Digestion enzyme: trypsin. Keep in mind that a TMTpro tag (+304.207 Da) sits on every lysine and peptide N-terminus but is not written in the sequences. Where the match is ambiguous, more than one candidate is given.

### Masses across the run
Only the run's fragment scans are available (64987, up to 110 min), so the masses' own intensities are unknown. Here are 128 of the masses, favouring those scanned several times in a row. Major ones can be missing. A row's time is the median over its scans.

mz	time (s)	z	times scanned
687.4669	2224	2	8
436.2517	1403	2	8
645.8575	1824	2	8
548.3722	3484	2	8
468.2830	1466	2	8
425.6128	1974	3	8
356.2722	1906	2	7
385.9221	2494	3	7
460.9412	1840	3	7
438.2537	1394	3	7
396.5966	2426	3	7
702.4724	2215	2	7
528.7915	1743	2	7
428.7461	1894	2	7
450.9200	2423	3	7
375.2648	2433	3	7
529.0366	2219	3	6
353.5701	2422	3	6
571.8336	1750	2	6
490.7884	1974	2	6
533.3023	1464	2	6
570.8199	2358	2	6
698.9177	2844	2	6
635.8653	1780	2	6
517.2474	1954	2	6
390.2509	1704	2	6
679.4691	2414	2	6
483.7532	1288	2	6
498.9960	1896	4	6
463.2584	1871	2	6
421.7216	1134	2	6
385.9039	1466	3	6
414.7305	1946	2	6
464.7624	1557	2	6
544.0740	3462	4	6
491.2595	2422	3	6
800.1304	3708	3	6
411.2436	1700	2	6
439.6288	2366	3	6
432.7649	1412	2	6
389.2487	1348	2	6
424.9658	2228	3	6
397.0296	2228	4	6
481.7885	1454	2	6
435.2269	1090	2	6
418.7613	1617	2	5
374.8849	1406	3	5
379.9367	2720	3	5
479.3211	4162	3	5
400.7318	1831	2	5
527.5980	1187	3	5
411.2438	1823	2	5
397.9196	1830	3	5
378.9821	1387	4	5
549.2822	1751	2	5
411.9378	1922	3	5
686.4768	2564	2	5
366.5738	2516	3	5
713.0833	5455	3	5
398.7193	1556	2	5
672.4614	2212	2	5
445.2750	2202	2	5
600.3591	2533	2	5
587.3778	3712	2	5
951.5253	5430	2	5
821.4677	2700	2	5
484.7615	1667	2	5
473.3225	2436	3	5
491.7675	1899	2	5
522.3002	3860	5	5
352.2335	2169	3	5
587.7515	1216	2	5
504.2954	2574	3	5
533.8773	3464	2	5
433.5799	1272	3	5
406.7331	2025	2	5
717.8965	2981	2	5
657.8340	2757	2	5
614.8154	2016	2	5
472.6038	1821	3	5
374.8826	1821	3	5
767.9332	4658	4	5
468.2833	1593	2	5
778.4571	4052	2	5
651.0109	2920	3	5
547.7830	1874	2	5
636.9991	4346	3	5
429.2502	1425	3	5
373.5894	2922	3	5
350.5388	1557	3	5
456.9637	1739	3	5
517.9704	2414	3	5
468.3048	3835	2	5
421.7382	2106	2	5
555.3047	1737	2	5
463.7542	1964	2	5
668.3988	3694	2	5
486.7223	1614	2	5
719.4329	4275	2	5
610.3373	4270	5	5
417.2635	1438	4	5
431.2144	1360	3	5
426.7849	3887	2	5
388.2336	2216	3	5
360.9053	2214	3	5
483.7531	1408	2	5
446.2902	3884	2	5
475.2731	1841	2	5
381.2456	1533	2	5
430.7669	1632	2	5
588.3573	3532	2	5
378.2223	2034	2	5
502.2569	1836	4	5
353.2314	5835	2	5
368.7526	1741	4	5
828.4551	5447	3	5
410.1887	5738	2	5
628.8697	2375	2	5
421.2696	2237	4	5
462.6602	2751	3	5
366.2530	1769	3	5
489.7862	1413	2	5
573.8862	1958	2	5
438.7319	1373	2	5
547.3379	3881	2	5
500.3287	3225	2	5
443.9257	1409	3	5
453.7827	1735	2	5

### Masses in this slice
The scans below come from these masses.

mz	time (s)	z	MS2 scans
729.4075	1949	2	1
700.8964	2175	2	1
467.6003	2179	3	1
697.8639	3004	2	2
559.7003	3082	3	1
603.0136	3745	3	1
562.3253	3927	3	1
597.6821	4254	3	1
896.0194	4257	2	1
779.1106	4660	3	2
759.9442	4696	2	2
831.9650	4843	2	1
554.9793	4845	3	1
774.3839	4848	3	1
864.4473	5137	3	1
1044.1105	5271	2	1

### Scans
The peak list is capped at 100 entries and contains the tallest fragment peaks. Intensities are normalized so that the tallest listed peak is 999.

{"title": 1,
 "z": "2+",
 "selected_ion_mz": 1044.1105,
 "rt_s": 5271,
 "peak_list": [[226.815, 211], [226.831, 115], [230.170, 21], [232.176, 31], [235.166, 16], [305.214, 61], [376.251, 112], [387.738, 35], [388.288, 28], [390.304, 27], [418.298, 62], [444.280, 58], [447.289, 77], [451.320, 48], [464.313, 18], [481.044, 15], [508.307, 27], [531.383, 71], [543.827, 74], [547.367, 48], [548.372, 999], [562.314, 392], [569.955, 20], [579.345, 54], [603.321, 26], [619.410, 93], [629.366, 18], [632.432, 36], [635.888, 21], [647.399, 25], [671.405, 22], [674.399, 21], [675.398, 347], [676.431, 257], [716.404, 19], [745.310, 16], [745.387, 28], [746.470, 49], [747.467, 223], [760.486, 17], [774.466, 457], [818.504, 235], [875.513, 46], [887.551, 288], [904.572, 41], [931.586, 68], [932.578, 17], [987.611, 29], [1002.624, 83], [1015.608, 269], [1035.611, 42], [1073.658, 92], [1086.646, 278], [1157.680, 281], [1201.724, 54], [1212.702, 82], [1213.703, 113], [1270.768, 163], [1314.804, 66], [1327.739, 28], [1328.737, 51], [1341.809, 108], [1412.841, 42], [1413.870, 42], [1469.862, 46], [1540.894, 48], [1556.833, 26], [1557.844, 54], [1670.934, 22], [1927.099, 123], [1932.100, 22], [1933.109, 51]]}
Likeliest peptide: LITQN(deam)NVVAIIGGVASGR, probability 0.75 / anything else, probability 0.25
Peak identities: 305.214 (cleaved tag), 390.304 (a1), 418.298 (b1), 531.383 (b2), 603.321 (y7), 632.432 (b3), 716.404 (y8), 760.486 (b4), 875.513 (b5), 1212.702 (y13), 1213.703 (y13 isotope), 1327.739 (y14), 1556.833 (y16)

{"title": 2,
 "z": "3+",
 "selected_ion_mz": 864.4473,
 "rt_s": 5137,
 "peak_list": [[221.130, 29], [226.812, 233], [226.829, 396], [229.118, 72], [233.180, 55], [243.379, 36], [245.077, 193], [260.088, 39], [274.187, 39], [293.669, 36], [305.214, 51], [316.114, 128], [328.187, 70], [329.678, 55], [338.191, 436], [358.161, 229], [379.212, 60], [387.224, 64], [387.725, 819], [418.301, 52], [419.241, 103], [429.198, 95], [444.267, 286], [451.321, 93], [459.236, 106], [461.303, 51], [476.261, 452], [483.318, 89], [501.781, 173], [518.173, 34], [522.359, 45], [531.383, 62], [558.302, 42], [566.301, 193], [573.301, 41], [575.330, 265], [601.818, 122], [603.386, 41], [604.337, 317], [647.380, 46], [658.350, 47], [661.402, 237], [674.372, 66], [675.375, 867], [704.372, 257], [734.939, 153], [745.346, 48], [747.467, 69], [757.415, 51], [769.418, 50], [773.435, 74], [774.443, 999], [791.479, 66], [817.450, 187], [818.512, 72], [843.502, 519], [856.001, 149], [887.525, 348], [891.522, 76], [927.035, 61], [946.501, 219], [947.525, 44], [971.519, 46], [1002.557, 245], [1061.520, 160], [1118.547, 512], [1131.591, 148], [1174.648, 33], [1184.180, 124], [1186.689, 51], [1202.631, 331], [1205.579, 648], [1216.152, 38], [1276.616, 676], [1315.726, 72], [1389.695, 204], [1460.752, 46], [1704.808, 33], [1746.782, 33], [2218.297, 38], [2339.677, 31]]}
Likeliest peptide: NGQAVLDEAIASGDEIEVGPFR, probability 0.99
Peak identities: 229.118 (LD internal), 245.077 (DE internal), 260.088 (SGD internal), 305.214 (cleaved tag), 316.114 (DEA internal), 328.187 (VLD internal), 358.161 (LDE internal), 419.241 (y3), 429.198 (LDEA internal), 459.236 (y4-NH3), 476.261 (y4), 558.302 (y5-NH3), 575.330 (y5), 604.337 (b3), 647.380 (a4), 658.350 (b4-NH3), 675.375 (b4), 704.372 (y6), 757.415 (b5-NH3), 774.443 (b5), 817.450 (y7), 887.525 (b6), 946.501 (y8), 1002.557 (b7), 1061.520 (y9), 1118.547 (y10), 1131.591 (b8), 1202.631 (b9), 1205.579 (y11), 1276.616 (y12), 1315.726 (b10), 1389.695 (y13), 1460.752 (y14), 1704.808 (y16)

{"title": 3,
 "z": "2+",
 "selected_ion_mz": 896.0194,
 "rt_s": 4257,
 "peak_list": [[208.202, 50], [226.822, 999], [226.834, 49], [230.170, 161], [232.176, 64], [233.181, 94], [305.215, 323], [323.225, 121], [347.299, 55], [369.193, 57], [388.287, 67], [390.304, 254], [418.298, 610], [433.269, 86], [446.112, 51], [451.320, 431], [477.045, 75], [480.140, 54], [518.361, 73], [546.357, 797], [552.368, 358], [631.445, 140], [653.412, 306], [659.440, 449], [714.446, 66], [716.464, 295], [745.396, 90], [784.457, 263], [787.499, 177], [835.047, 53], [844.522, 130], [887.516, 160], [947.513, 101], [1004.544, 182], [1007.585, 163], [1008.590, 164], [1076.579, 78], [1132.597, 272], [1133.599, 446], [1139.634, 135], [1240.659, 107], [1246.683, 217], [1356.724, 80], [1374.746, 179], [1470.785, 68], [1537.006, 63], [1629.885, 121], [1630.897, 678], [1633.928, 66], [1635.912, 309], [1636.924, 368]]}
Likeliest peptide: LQIGAGYMTTK, probability 0.99
Peak identities: 305.215 (cleaved tag), 390.304 (a1), 418.298 (b1), 451.320 (y1), 518.361 (a2), 546.357 (b2), 552.368 (y2), 631.445 (a3), 653.412 (y3), 659.440 (b3), 716.464 (b4), 784.457 (y4), 787.499 (b5), 844.522 (b6), 947.513 (y5), 1004.544 (y6), 1007.585 (b7), 1008.590 (b7 isotope), 1132.597 (y8), 1356.724 (y10-NH3)

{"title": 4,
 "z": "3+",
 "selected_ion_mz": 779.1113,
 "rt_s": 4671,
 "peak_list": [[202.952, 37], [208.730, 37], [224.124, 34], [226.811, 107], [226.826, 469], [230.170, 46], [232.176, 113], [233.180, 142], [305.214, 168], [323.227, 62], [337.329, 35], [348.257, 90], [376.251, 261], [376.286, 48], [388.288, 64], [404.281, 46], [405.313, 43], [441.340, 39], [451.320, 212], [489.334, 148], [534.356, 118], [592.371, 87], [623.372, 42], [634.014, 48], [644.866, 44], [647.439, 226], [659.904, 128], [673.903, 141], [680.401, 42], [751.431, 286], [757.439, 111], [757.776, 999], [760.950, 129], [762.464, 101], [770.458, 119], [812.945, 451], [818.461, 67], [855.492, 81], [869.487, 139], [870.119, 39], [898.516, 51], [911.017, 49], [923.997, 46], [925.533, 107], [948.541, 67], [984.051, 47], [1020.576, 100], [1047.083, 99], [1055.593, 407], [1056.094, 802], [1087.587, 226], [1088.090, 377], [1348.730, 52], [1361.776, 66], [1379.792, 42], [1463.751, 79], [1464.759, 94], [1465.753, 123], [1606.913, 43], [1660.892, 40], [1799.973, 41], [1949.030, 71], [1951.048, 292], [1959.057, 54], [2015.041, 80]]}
Likeliest peptide: AIFDKYYDLM(ox)K, probability 0.99
Peak identities: 305.214 (cleaved tag), 348.257 (a1), 376.251 (b1), 451.320 (y1), 489.334 (b2), 534.356 (y2-CH4SO), 592.371 (b5²⁺), 647.439 (y3-CH4SO), 673.903 (b6²⁺), 751.431 (b4), 757.776 (p-CH4SO³⁺), 762.464 (y4-CH4SO), 812.945 (b8²⁺), 869.487 (b9²⁺), 923.997 (y9²⁺), 925.533 (y5-CH4SO)

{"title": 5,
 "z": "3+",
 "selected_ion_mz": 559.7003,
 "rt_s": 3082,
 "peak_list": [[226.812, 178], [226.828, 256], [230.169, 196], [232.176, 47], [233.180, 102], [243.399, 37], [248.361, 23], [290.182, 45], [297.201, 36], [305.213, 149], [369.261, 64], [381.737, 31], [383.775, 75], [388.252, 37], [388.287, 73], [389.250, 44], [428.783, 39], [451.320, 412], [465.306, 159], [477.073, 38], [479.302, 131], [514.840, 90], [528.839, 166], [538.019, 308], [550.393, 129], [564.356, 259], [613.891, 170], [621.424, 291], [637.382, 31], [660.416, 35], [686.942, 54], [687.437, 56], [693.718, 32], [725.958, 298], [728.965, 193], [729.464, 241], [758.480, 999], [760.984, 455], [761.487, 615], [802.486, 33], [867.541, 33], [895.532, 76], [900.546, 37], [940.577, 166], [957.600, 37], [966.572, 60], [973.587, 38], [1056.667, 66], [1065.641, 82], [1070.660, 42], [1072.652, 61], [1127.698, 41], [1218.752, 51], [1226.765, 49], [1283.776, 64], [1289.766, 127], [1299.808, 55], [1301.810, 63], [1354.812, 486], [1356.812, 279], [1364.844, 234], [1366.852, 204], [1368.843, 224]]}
Likeliest peptide: KGYVAVK, probability 0.95
Peak identities: 305.213 (cleaved tag), 369.261 (b1²⁺), 451.320 (y1), 479.302 (b3²⁺), 528.839 (b4²⁺), 550.393 (y2), 564.356 (b5²⁺), 613.891 (b6²⁺), 621.424 (y3), 940.577 (y6), 957.600 (b3), 1056.667 (b4), 1127.698 (b5), 1226.765 (b6)

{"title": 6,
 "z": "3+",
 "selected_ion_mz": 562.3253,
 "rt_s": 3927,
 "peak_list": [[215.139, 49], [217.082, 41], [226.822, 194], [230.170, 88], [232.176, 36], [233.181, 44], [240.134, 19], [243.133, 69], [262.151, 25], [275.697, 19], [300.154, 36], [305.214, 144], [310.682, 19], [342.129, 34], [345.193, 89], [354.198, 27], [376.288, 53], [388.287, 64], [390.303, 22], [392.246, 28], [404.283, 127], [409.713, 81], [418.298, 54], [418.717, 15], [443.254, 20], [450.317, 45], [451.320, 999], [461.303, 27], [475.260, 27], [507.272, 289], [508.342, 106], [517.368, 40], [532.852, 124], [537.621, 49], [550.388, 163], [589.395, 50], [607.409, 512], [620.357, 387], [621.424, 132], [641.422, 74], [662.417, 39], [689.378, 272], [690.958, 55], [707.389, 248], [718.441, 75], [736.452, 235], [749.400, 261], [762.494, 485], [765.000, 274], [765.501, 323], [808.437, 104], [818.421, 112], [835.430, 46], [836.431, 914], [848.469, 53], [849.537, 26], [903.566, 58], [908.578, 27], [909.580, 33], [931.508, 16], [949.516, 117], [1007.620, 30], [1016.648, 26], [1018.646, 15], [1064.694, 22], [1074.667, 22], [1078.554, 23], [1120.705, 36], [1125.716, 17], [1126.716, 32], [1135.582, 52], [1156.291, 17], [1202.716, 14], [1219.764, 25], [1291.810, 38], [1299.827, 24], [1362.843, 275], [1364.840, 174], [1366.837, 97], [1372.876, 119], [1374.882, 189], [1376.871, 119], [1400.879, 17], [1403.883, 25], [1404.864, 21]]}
Likeliest peptide: SDLSELEGVK, probability 0.99
Peak identities: 215.139 (EL-CO internal), 217.082 (SE internal), 243.133 (EL internal), 275.697 (y2²⁺), 300.154 (LEG internal), 305.214 (cleaved tag), 392.246 (b1), 451.320 (y1), 507.272 (b2), 550.388 (y2), 589.395 (y3-H2O), 607.409 (y3), 620.357 (b3), 689.378 (b4-H2O), 707.389 (b4), 718.441 (y4-H2O), 736.452 (y4), 808.437 (a5), 818.421 (b5-H2O), 836.431 (b5), 849.537 (y5), 931.508 (b6-H2O), 949.516 (b6), 1078.554 (b7), 1135.582 (b8)

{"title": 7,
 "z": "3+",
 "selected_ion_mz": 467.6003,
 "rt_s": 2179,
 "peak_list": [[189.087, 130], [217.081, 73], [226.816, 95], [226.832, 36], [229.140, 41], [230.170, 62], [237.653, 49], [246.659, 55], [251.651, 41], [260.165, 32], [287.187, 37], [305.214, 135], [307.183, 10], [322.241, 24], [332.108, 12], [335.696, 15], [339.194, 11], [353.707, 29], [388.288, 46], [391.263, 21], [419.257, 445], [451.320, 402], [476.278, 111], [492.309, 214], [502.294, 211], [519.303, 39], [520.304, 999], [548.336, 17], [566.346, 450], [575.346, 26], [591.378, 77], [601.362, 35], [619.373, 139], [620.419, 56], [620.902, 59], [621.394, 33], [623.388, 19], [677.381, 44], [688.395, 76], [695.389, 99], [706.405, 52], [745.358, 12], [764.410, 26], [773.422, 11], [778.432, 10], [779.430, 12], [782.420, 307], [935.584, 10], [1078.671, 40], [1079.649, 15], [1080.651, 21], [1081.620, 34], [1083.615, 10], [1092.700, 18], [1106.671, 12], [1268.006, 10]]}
Likeliest peptide: NTVSEDK, probability 0.99
Peak identities: 189.087 (SE-CO internal), 217.081 (SE internal), 305.214 (cleaved tag), 332.108 (SED internal), 339.194 (y3-H2O²⁺), 391.263 (a1), 419.257 (b1), 451.320 (y1), 492.309 (a2), 502.294 (b2-H2O), 520.304 (b2), 548.336 (y2-H2O), 566.346 (y2), 591.378 (a3), 601.362 (b3-H2O), 619.373 (b3), 677.381 (y3-H2O), 688.395 (b4-H2O), 695.389 (y3), 706.405 (b4), 764.410 (y4-H2O), 782.420 (y4)

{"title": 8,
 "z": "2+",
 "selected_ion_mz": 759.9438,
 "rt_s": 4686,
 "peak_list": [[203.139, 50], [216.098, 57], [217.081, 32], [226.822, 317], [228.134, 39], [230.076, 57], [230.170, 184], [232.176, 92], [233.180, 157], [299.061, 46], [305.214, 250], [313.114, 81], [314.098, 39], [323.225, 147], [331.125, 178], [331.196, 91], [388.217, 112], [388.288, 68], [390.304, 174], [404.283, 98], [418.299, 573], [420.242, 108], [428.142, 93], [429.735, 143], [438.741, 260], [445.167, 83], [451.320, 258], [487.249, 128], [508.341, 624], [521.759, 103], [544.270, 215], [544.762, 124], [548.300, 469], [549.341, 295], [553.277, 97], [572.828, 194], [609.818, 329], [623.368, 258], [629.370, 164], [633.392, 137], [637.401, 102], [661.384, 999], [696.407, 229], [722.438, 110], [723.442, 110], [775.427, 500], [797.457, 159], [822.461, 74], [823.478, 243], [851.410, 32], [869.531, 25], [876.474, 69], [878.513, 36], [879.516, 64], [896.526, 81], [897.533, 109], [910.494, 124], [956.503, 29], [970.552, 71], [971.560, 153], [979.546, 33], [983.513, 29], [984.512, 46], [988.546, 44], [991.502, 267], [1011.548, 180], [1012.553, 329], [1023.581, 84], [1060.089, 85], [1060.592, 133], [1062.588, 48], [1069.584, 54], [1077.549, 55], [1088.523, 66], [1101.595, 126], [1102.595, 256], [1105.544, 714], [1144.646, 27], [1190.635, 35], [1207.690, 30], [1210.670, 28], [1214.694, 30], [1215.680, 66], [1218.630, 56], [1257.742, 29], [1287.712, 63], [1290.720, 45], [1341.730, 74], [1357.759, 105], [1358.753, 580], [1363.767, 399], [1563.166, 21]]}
Likeliest peptide: LMFTVDGK, probability 0.99
Peak identities: 305.214 (cleaved tag), 390.304 (a1), 418.299 (b1), 451.320 (y1), 508.341 (y2), 549.341 (b2), 623.368 (y3), 696.407 (b3), 722.438 (y4), 797.457 (b4), 823.478 (y5), 878.513 (b5-H2O), 896.526 (b5), 970.552 (y6), 1011.548 (b6), 1101.595 (y7)

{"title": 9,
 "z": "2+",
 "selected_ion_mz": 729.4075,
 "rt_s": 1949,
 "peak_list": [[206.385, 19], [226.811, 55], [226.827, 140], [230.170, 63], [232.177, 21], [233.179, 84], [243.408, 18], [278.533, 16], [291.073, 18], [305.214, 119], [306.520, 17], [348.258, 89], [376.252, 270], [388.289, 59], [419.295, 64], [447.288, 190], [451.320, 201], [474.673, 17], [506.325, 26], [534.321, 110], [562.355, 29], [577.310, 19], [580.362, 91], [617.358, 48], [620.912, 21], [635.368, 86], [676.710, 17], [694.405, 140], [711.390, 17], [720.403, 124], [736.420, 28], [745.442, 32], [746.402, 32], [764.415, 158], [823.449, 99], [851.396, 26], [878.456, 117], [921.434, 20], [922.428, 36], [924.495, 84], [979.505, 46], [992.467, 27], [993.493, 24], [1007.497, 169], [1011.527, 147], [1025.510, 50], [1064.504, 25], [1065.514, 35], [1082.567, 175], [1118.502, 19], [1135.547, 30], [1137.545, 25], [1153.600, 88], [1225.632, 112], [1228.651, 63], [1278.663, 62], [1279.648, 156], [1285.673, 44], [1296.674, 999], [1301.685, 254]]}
Likeliest peptide: AASTENEK, probability 0.99
Peak identities: 305.214 (cleaved tag), 348.258 (a1), 376.252 (b1), 419.295 (a2), 447.288 (b2), 451.320 (y1), 506.325 (a3), 534.321 (b3), 562.355 (y2-H2O), 580.362 (y2), 617.358 (b4-H2O), 635.368 (b4), 694.405 (y3), 720.403 (p-H2O²⁺), 736.420 (a5), 746.402 (b5-H2O), 764.415 (b5), 823.449 (y4), 878.456 (b6), 924.495 (y5), 979.505 (a7), 1007.497 (b7), 1011.527 (y6), 1082.567 (y7)

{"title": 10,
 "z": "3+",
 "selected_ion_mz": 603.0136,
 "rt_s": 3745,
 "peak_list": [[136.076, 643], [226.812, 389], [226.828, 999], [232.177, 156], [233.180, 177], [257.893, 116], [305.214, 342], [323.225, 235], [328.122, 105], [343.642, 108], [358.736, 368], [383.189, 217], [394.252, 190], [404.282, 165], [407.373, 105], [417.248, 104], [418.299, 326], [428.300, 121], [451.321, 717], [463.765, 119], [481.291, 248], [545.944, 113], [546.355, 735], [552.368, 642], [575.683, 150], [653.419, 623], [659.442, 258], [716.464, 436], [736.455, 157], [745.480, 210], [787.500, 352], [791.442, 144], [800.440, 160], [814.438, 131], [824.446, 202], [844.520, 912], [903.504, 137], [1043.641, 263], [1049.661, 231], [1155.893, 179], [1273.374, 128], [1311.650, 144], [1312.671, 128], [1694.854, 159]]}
Compared with scan 3, this peptide measures about 15.99 Da heavier. Recurring here: that scan's b2, b3, b4, b5, b6, y1, y2 and y3.
Likeliest peptide: LQIGAGYM(ox)TTK, probability 0.99
Peak identities: 136.076 (imm. Y), 305.214 (cleaved tag), 418.299 (b1), 451.321 (y1), 546.355 (b2), 552.368 (y2), 653.419 (y3), 659.442 (b3), 716.464 (b4), 736.455 (y4-CH4SO), 787.500 (b5), 844.520 (b6)

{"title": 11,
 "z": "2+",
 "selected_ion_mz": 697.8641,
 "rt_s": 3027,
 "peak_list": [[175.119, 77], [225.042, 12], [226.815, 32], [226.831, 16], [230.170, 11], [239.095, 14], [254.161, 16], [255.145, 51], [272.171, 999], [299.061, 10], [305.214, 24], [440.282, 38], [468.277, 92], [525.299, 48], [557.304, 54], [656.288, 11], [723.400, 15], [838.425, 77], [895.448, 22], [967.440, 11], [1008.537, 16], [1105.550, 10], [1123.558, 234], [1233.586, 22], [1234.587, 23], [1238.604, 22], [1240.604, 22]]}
Likeliest peptide: YGPTDGLDPR, probability 0.99
Peak identities: 175.119 (y1), 254.161 (y2-H2O), 255.145 (y2-NH3), 272.171 (y2), 305.214 (cleaved tag), 440.282 (a1), 468.277 (b1), 525.299 (b2), 557.304 (y5), 723.400 (b4), 838.425 (b5), 895.448 (b6), 1008.537 (b7), 1105.550 (b8-H2O), 1123.558 (b8)

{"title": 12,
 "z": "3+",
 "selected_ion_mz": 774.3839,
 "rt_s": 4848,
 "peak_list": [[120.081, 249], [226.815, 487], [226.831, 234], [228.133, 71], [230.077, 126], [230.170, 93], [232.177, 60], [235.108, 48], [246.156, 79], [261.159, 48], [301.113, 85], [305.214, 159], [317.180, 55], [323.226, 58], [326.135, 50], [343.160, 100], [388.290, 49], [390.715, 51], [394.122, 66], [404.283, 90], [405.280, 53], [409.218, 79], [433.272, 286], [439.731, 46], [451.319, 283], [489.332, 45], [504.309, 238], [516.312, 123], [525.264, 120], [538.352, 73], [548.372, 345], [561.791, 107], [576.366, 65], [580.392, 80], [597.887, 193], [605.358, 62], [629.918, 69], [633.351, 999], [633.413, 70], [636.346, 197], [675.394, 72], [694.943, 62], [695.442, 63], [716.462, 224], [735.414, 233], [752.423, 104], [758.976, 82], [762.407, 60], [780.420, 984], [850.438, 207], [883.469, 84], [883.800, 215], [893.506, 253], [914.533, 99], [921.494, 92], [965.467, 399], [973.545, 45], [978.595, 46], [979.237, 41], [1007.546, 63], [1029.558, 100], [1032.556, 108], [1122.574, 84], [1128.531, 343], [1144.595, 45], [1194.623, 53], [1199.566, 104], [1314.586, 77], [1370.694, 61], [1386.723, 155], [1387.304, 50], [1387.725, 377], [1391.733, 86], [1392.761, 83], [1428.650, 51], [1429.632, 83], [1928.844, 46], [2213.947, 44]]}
Likeliest peptide: QAEFLNDAYDDVNLYAR, probability 0.99
Peak identities: 120.081 (imm. F), 228.133 (LN internal), 230.077 (ND internal), 235.108 (AY internal), 246.156 (y2), 261.159 (FL internal), 301.113 (NDA internal), 305.214 (cleaved tag), 343.160 (LND internal), 394.122 (YDD internal), 405.280 (a1), 409.218 (y3), 433.272 (b1), 504.309 (b2), 605.358 (a3), 633.351 (b3), 636.346 (y5), 735.414 (y6), 752.423 (a4), 762.407 (b4-H2O), 780.420 (b4), 850.438 (y7), 893.506 (b5), 965.467 (y8), 1007.546 (b6), 1122.574 (b7), 1128.531 (y9), 1199.566 (y10), 1314.586 (y11)

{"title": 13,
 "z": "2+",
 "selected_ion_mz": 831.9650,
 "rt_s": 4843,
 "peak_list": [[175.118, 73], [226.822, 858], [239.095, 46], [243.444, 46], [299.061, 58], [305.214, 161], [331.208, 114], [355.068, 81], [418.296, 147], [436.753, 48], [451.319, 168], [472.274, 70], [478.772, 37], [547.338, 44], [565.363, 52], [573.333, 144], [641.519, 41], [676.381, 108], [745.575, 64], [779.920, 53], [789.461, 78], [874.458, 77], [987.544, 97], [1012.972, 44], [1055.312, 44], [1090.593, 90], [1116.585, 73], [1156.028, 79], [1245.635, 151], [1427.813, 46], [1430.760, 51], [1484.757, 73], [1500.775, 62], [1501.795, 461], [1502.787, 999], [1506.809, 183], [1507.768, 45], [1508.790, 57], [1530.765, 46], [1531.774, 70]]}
Likeliest peptide: IEEITAEIEVGR, probability 0.99
Peak identities: 175.118 (y1), 305.214 (cleaved tag), 331.208 (y3), 418.296 (b1), 547.338 (b2), 573.333 (y5), 676.381 (b3), 789.461 (b4), 874.458 (y8), 987.544 (y9), 1090.593 (b7), 1116.585 (y10), 1245.635 (y11)

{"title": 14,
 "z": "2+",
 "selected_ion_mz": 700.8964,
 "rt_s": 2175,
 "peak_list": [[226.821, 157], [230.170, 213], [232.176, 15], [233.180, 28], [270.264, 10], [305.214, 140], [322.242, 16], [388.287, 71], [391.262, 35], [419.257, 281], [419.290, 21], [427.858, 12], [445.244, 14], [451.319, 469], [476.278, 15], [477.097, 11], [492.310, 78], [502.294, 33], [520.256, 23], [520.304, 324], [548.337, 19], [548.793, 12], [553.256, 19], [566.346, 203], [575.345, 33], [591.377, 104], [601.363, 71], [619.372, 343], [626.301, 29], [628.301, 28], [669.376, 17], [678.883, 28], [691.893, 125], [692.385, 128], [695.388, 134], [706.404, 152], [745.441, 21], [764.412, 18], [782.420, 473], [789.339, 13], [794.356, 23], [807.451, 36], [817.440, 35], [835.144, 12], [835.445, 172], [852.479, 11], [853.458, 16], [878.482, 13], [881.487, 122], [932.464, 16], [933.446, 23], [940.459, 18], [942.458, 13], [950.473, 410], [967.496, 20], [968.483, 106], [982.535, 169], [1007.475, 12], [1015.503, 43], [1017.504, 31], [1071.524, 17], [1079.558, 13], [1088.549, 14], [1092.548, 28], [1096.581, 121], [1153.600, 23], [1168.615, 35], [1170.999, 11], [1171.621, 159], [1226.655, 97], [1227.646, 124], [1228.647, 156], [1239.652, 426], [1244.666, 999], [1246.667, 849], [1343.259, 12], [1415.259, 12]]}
The same neutral mass as scan 7, in a different charge state and at about the same time. The peaks in common include that scan's b1, b2, b3, b4, y1, y2, y3 and y4.
Likeliest peptide: NTVSEDK, probability 0.99
Peak identities: 305.214 (cleaved tag), 391.262 (a1), 419.257 (b1), 451.319 (y1), 492.310 (a2), 502.294 (b2-H2O), 520.304 (b2), 548.337 (y2-H2O), 566.346 (y2), 591.377 (a3), 601.363 (b3-H2O), 619.372 (b3), 691.893 (p-H2O²⁺), 692.385 (p-NH3²⁺), 695.388 (y3), 706.404 (b4), 764.412 (y4-H2O), 782.420 (y4), 807.451 (a5), 817.440 (b5-H2O), 835.445 (b5), 881.487 (y5), 932.464 (b6-H2O), 933.446 (b6-NH3), 950.473 (b6), 982.535 (y6)

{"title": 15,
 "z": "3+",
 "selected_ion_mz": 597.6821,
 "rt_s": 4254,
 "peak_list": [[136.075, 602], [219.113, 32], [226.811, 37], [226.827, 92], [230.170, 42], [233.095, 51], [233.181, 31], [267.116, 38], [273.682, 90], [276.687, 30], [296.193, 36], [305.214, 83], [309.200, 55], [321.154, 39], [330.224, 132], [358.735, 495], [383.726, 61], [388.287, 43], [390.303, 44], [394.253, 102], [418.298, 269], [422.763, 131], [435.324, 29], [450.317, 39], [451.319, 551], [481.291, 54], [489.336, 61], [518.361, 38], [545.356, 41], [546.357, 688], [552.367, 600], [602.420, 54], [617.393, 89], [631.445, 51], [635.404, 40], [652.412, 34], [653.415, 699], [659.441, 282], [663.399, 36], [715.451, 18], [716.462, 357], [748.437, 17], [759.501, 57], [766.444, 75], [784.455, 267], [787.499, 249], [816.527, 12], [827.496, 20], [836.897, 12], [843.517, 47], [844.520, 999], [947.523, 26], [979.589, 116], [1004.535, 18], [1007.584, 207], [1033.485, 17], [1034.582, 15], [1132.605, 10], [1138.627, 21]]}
Same neutral mass as scan 3, in a different charge state and at about the same time. The peaks in common include scan 3's b7, y1, y2, y3, y4, y5, y6 and y8.
Likeliest peptide: LQIGAGYMTTK, probability 0.99
Peak identities: 136.075 (imm. Y), 233.095 (MT internal), 276.687 (y2²⁺), 305.214 (cleaved tag), 383.726 (y4-H2O²⁺), 390.303 (a1), 418.298 (b1), 451.319 (y1), 518.361 (a2), 546.357 (b2), 552.367 (y2), 631.445 (a3), 635.404 (y3-H2O), 653.415 (y3), 659.441 (b3), 716.462 (b4), 759.501 (a5), 766.444 (y4-H2O), 784.455 (y4), 787.499 (b5), 816.527 (a6), 827.496 (b6-NH3), 844.520 (b6), 947.523 (y5), 979.589 (a7), 1004.535 (y6), 1007.584 (b7), 1132.605 (y8), 1138.627 (b8)

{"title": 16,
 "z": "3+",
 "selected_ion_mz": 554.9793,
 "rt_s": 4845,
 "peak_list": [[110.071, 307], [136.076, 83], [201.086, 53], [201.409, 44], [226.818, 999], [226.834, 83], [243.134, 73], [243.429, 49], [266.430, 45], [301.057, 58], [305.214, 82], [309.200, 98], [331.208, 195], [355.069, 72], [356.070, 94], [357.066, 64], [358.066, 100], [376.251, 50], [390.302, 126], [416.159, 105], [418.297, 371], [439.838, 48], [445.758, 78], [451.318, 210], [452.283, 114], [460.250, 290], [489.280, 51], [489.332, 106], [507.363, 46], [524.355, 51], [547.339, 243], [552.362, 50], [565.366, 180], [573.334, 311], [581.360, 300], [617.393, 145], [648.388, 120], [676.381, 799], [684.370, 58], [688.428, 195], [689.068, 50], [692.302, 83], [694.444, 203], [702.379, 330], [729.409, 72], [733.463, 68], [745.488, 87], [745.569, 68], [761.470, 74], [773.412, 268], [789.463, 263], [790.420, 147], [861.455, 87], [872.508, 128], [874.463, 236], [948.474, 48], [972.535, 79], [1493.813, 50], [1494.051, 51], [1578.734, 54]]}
The same neutral mass as scan 13, at another charge and at about the same time. The peaks in common include that scan's b1, b2, b3, b4, y3, y5 and y8.
Likeliest peptide: IEEITAEIEVGR, probability 0.99
Peak identities: 201.086 (AE internal), 243.134 (EI internal), 305.214 (cleaved tag), 331.208 (y3), 390.302 (a1), 418.297 (b1), 460.250 (y4), 547.339 (b2), 573.334 (y5), 648.388 (a3), 676.381 (b3), 684.370 (y6-H2O), 702.379 (y6), 761.470 (a4), 773.412 (y7), 789.463 (b4), 872.508 (b5-H2O), 874.463 (y8)
Probable second peptide in the scan: ALQAIAGPFSQVR, 3+, precursor 554.66. Ions: 489.280 (y4), 489.332 (b2), 617.393 (b3), 688.428 (b4), 790.420 (y7), 861.455 (y8)

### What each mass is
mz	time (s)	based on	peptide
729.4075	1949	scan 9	AASTENEK
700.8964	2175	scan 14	NTVSEDK
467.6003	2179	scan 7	NTVSEDK
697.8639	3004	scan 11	YGPTDGLDPR
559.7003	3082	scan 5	KGYVAVK
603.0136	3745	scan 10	LQIGAGYM(ox)TTK
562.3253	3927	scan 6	SDLSELEGVK
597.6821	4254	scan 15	LQIGAGYMTTK
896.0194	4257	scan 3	LQIGAGYMTTK
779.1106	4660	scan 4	AIFDKYYDLM(ox)K
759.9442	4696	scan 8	LMFTVDGK
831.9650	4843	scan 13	IEEITAEIEVGR
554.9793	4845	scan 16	IEEITAEIEVGR
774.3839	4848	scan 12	QAEFLNDAYDDVNLYAR
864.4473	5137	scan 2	NGQAVLDEAIASGDEIEVGPFR
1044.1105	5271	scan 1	LITQN(deam)NVVAIIGGVASGR (uncertain)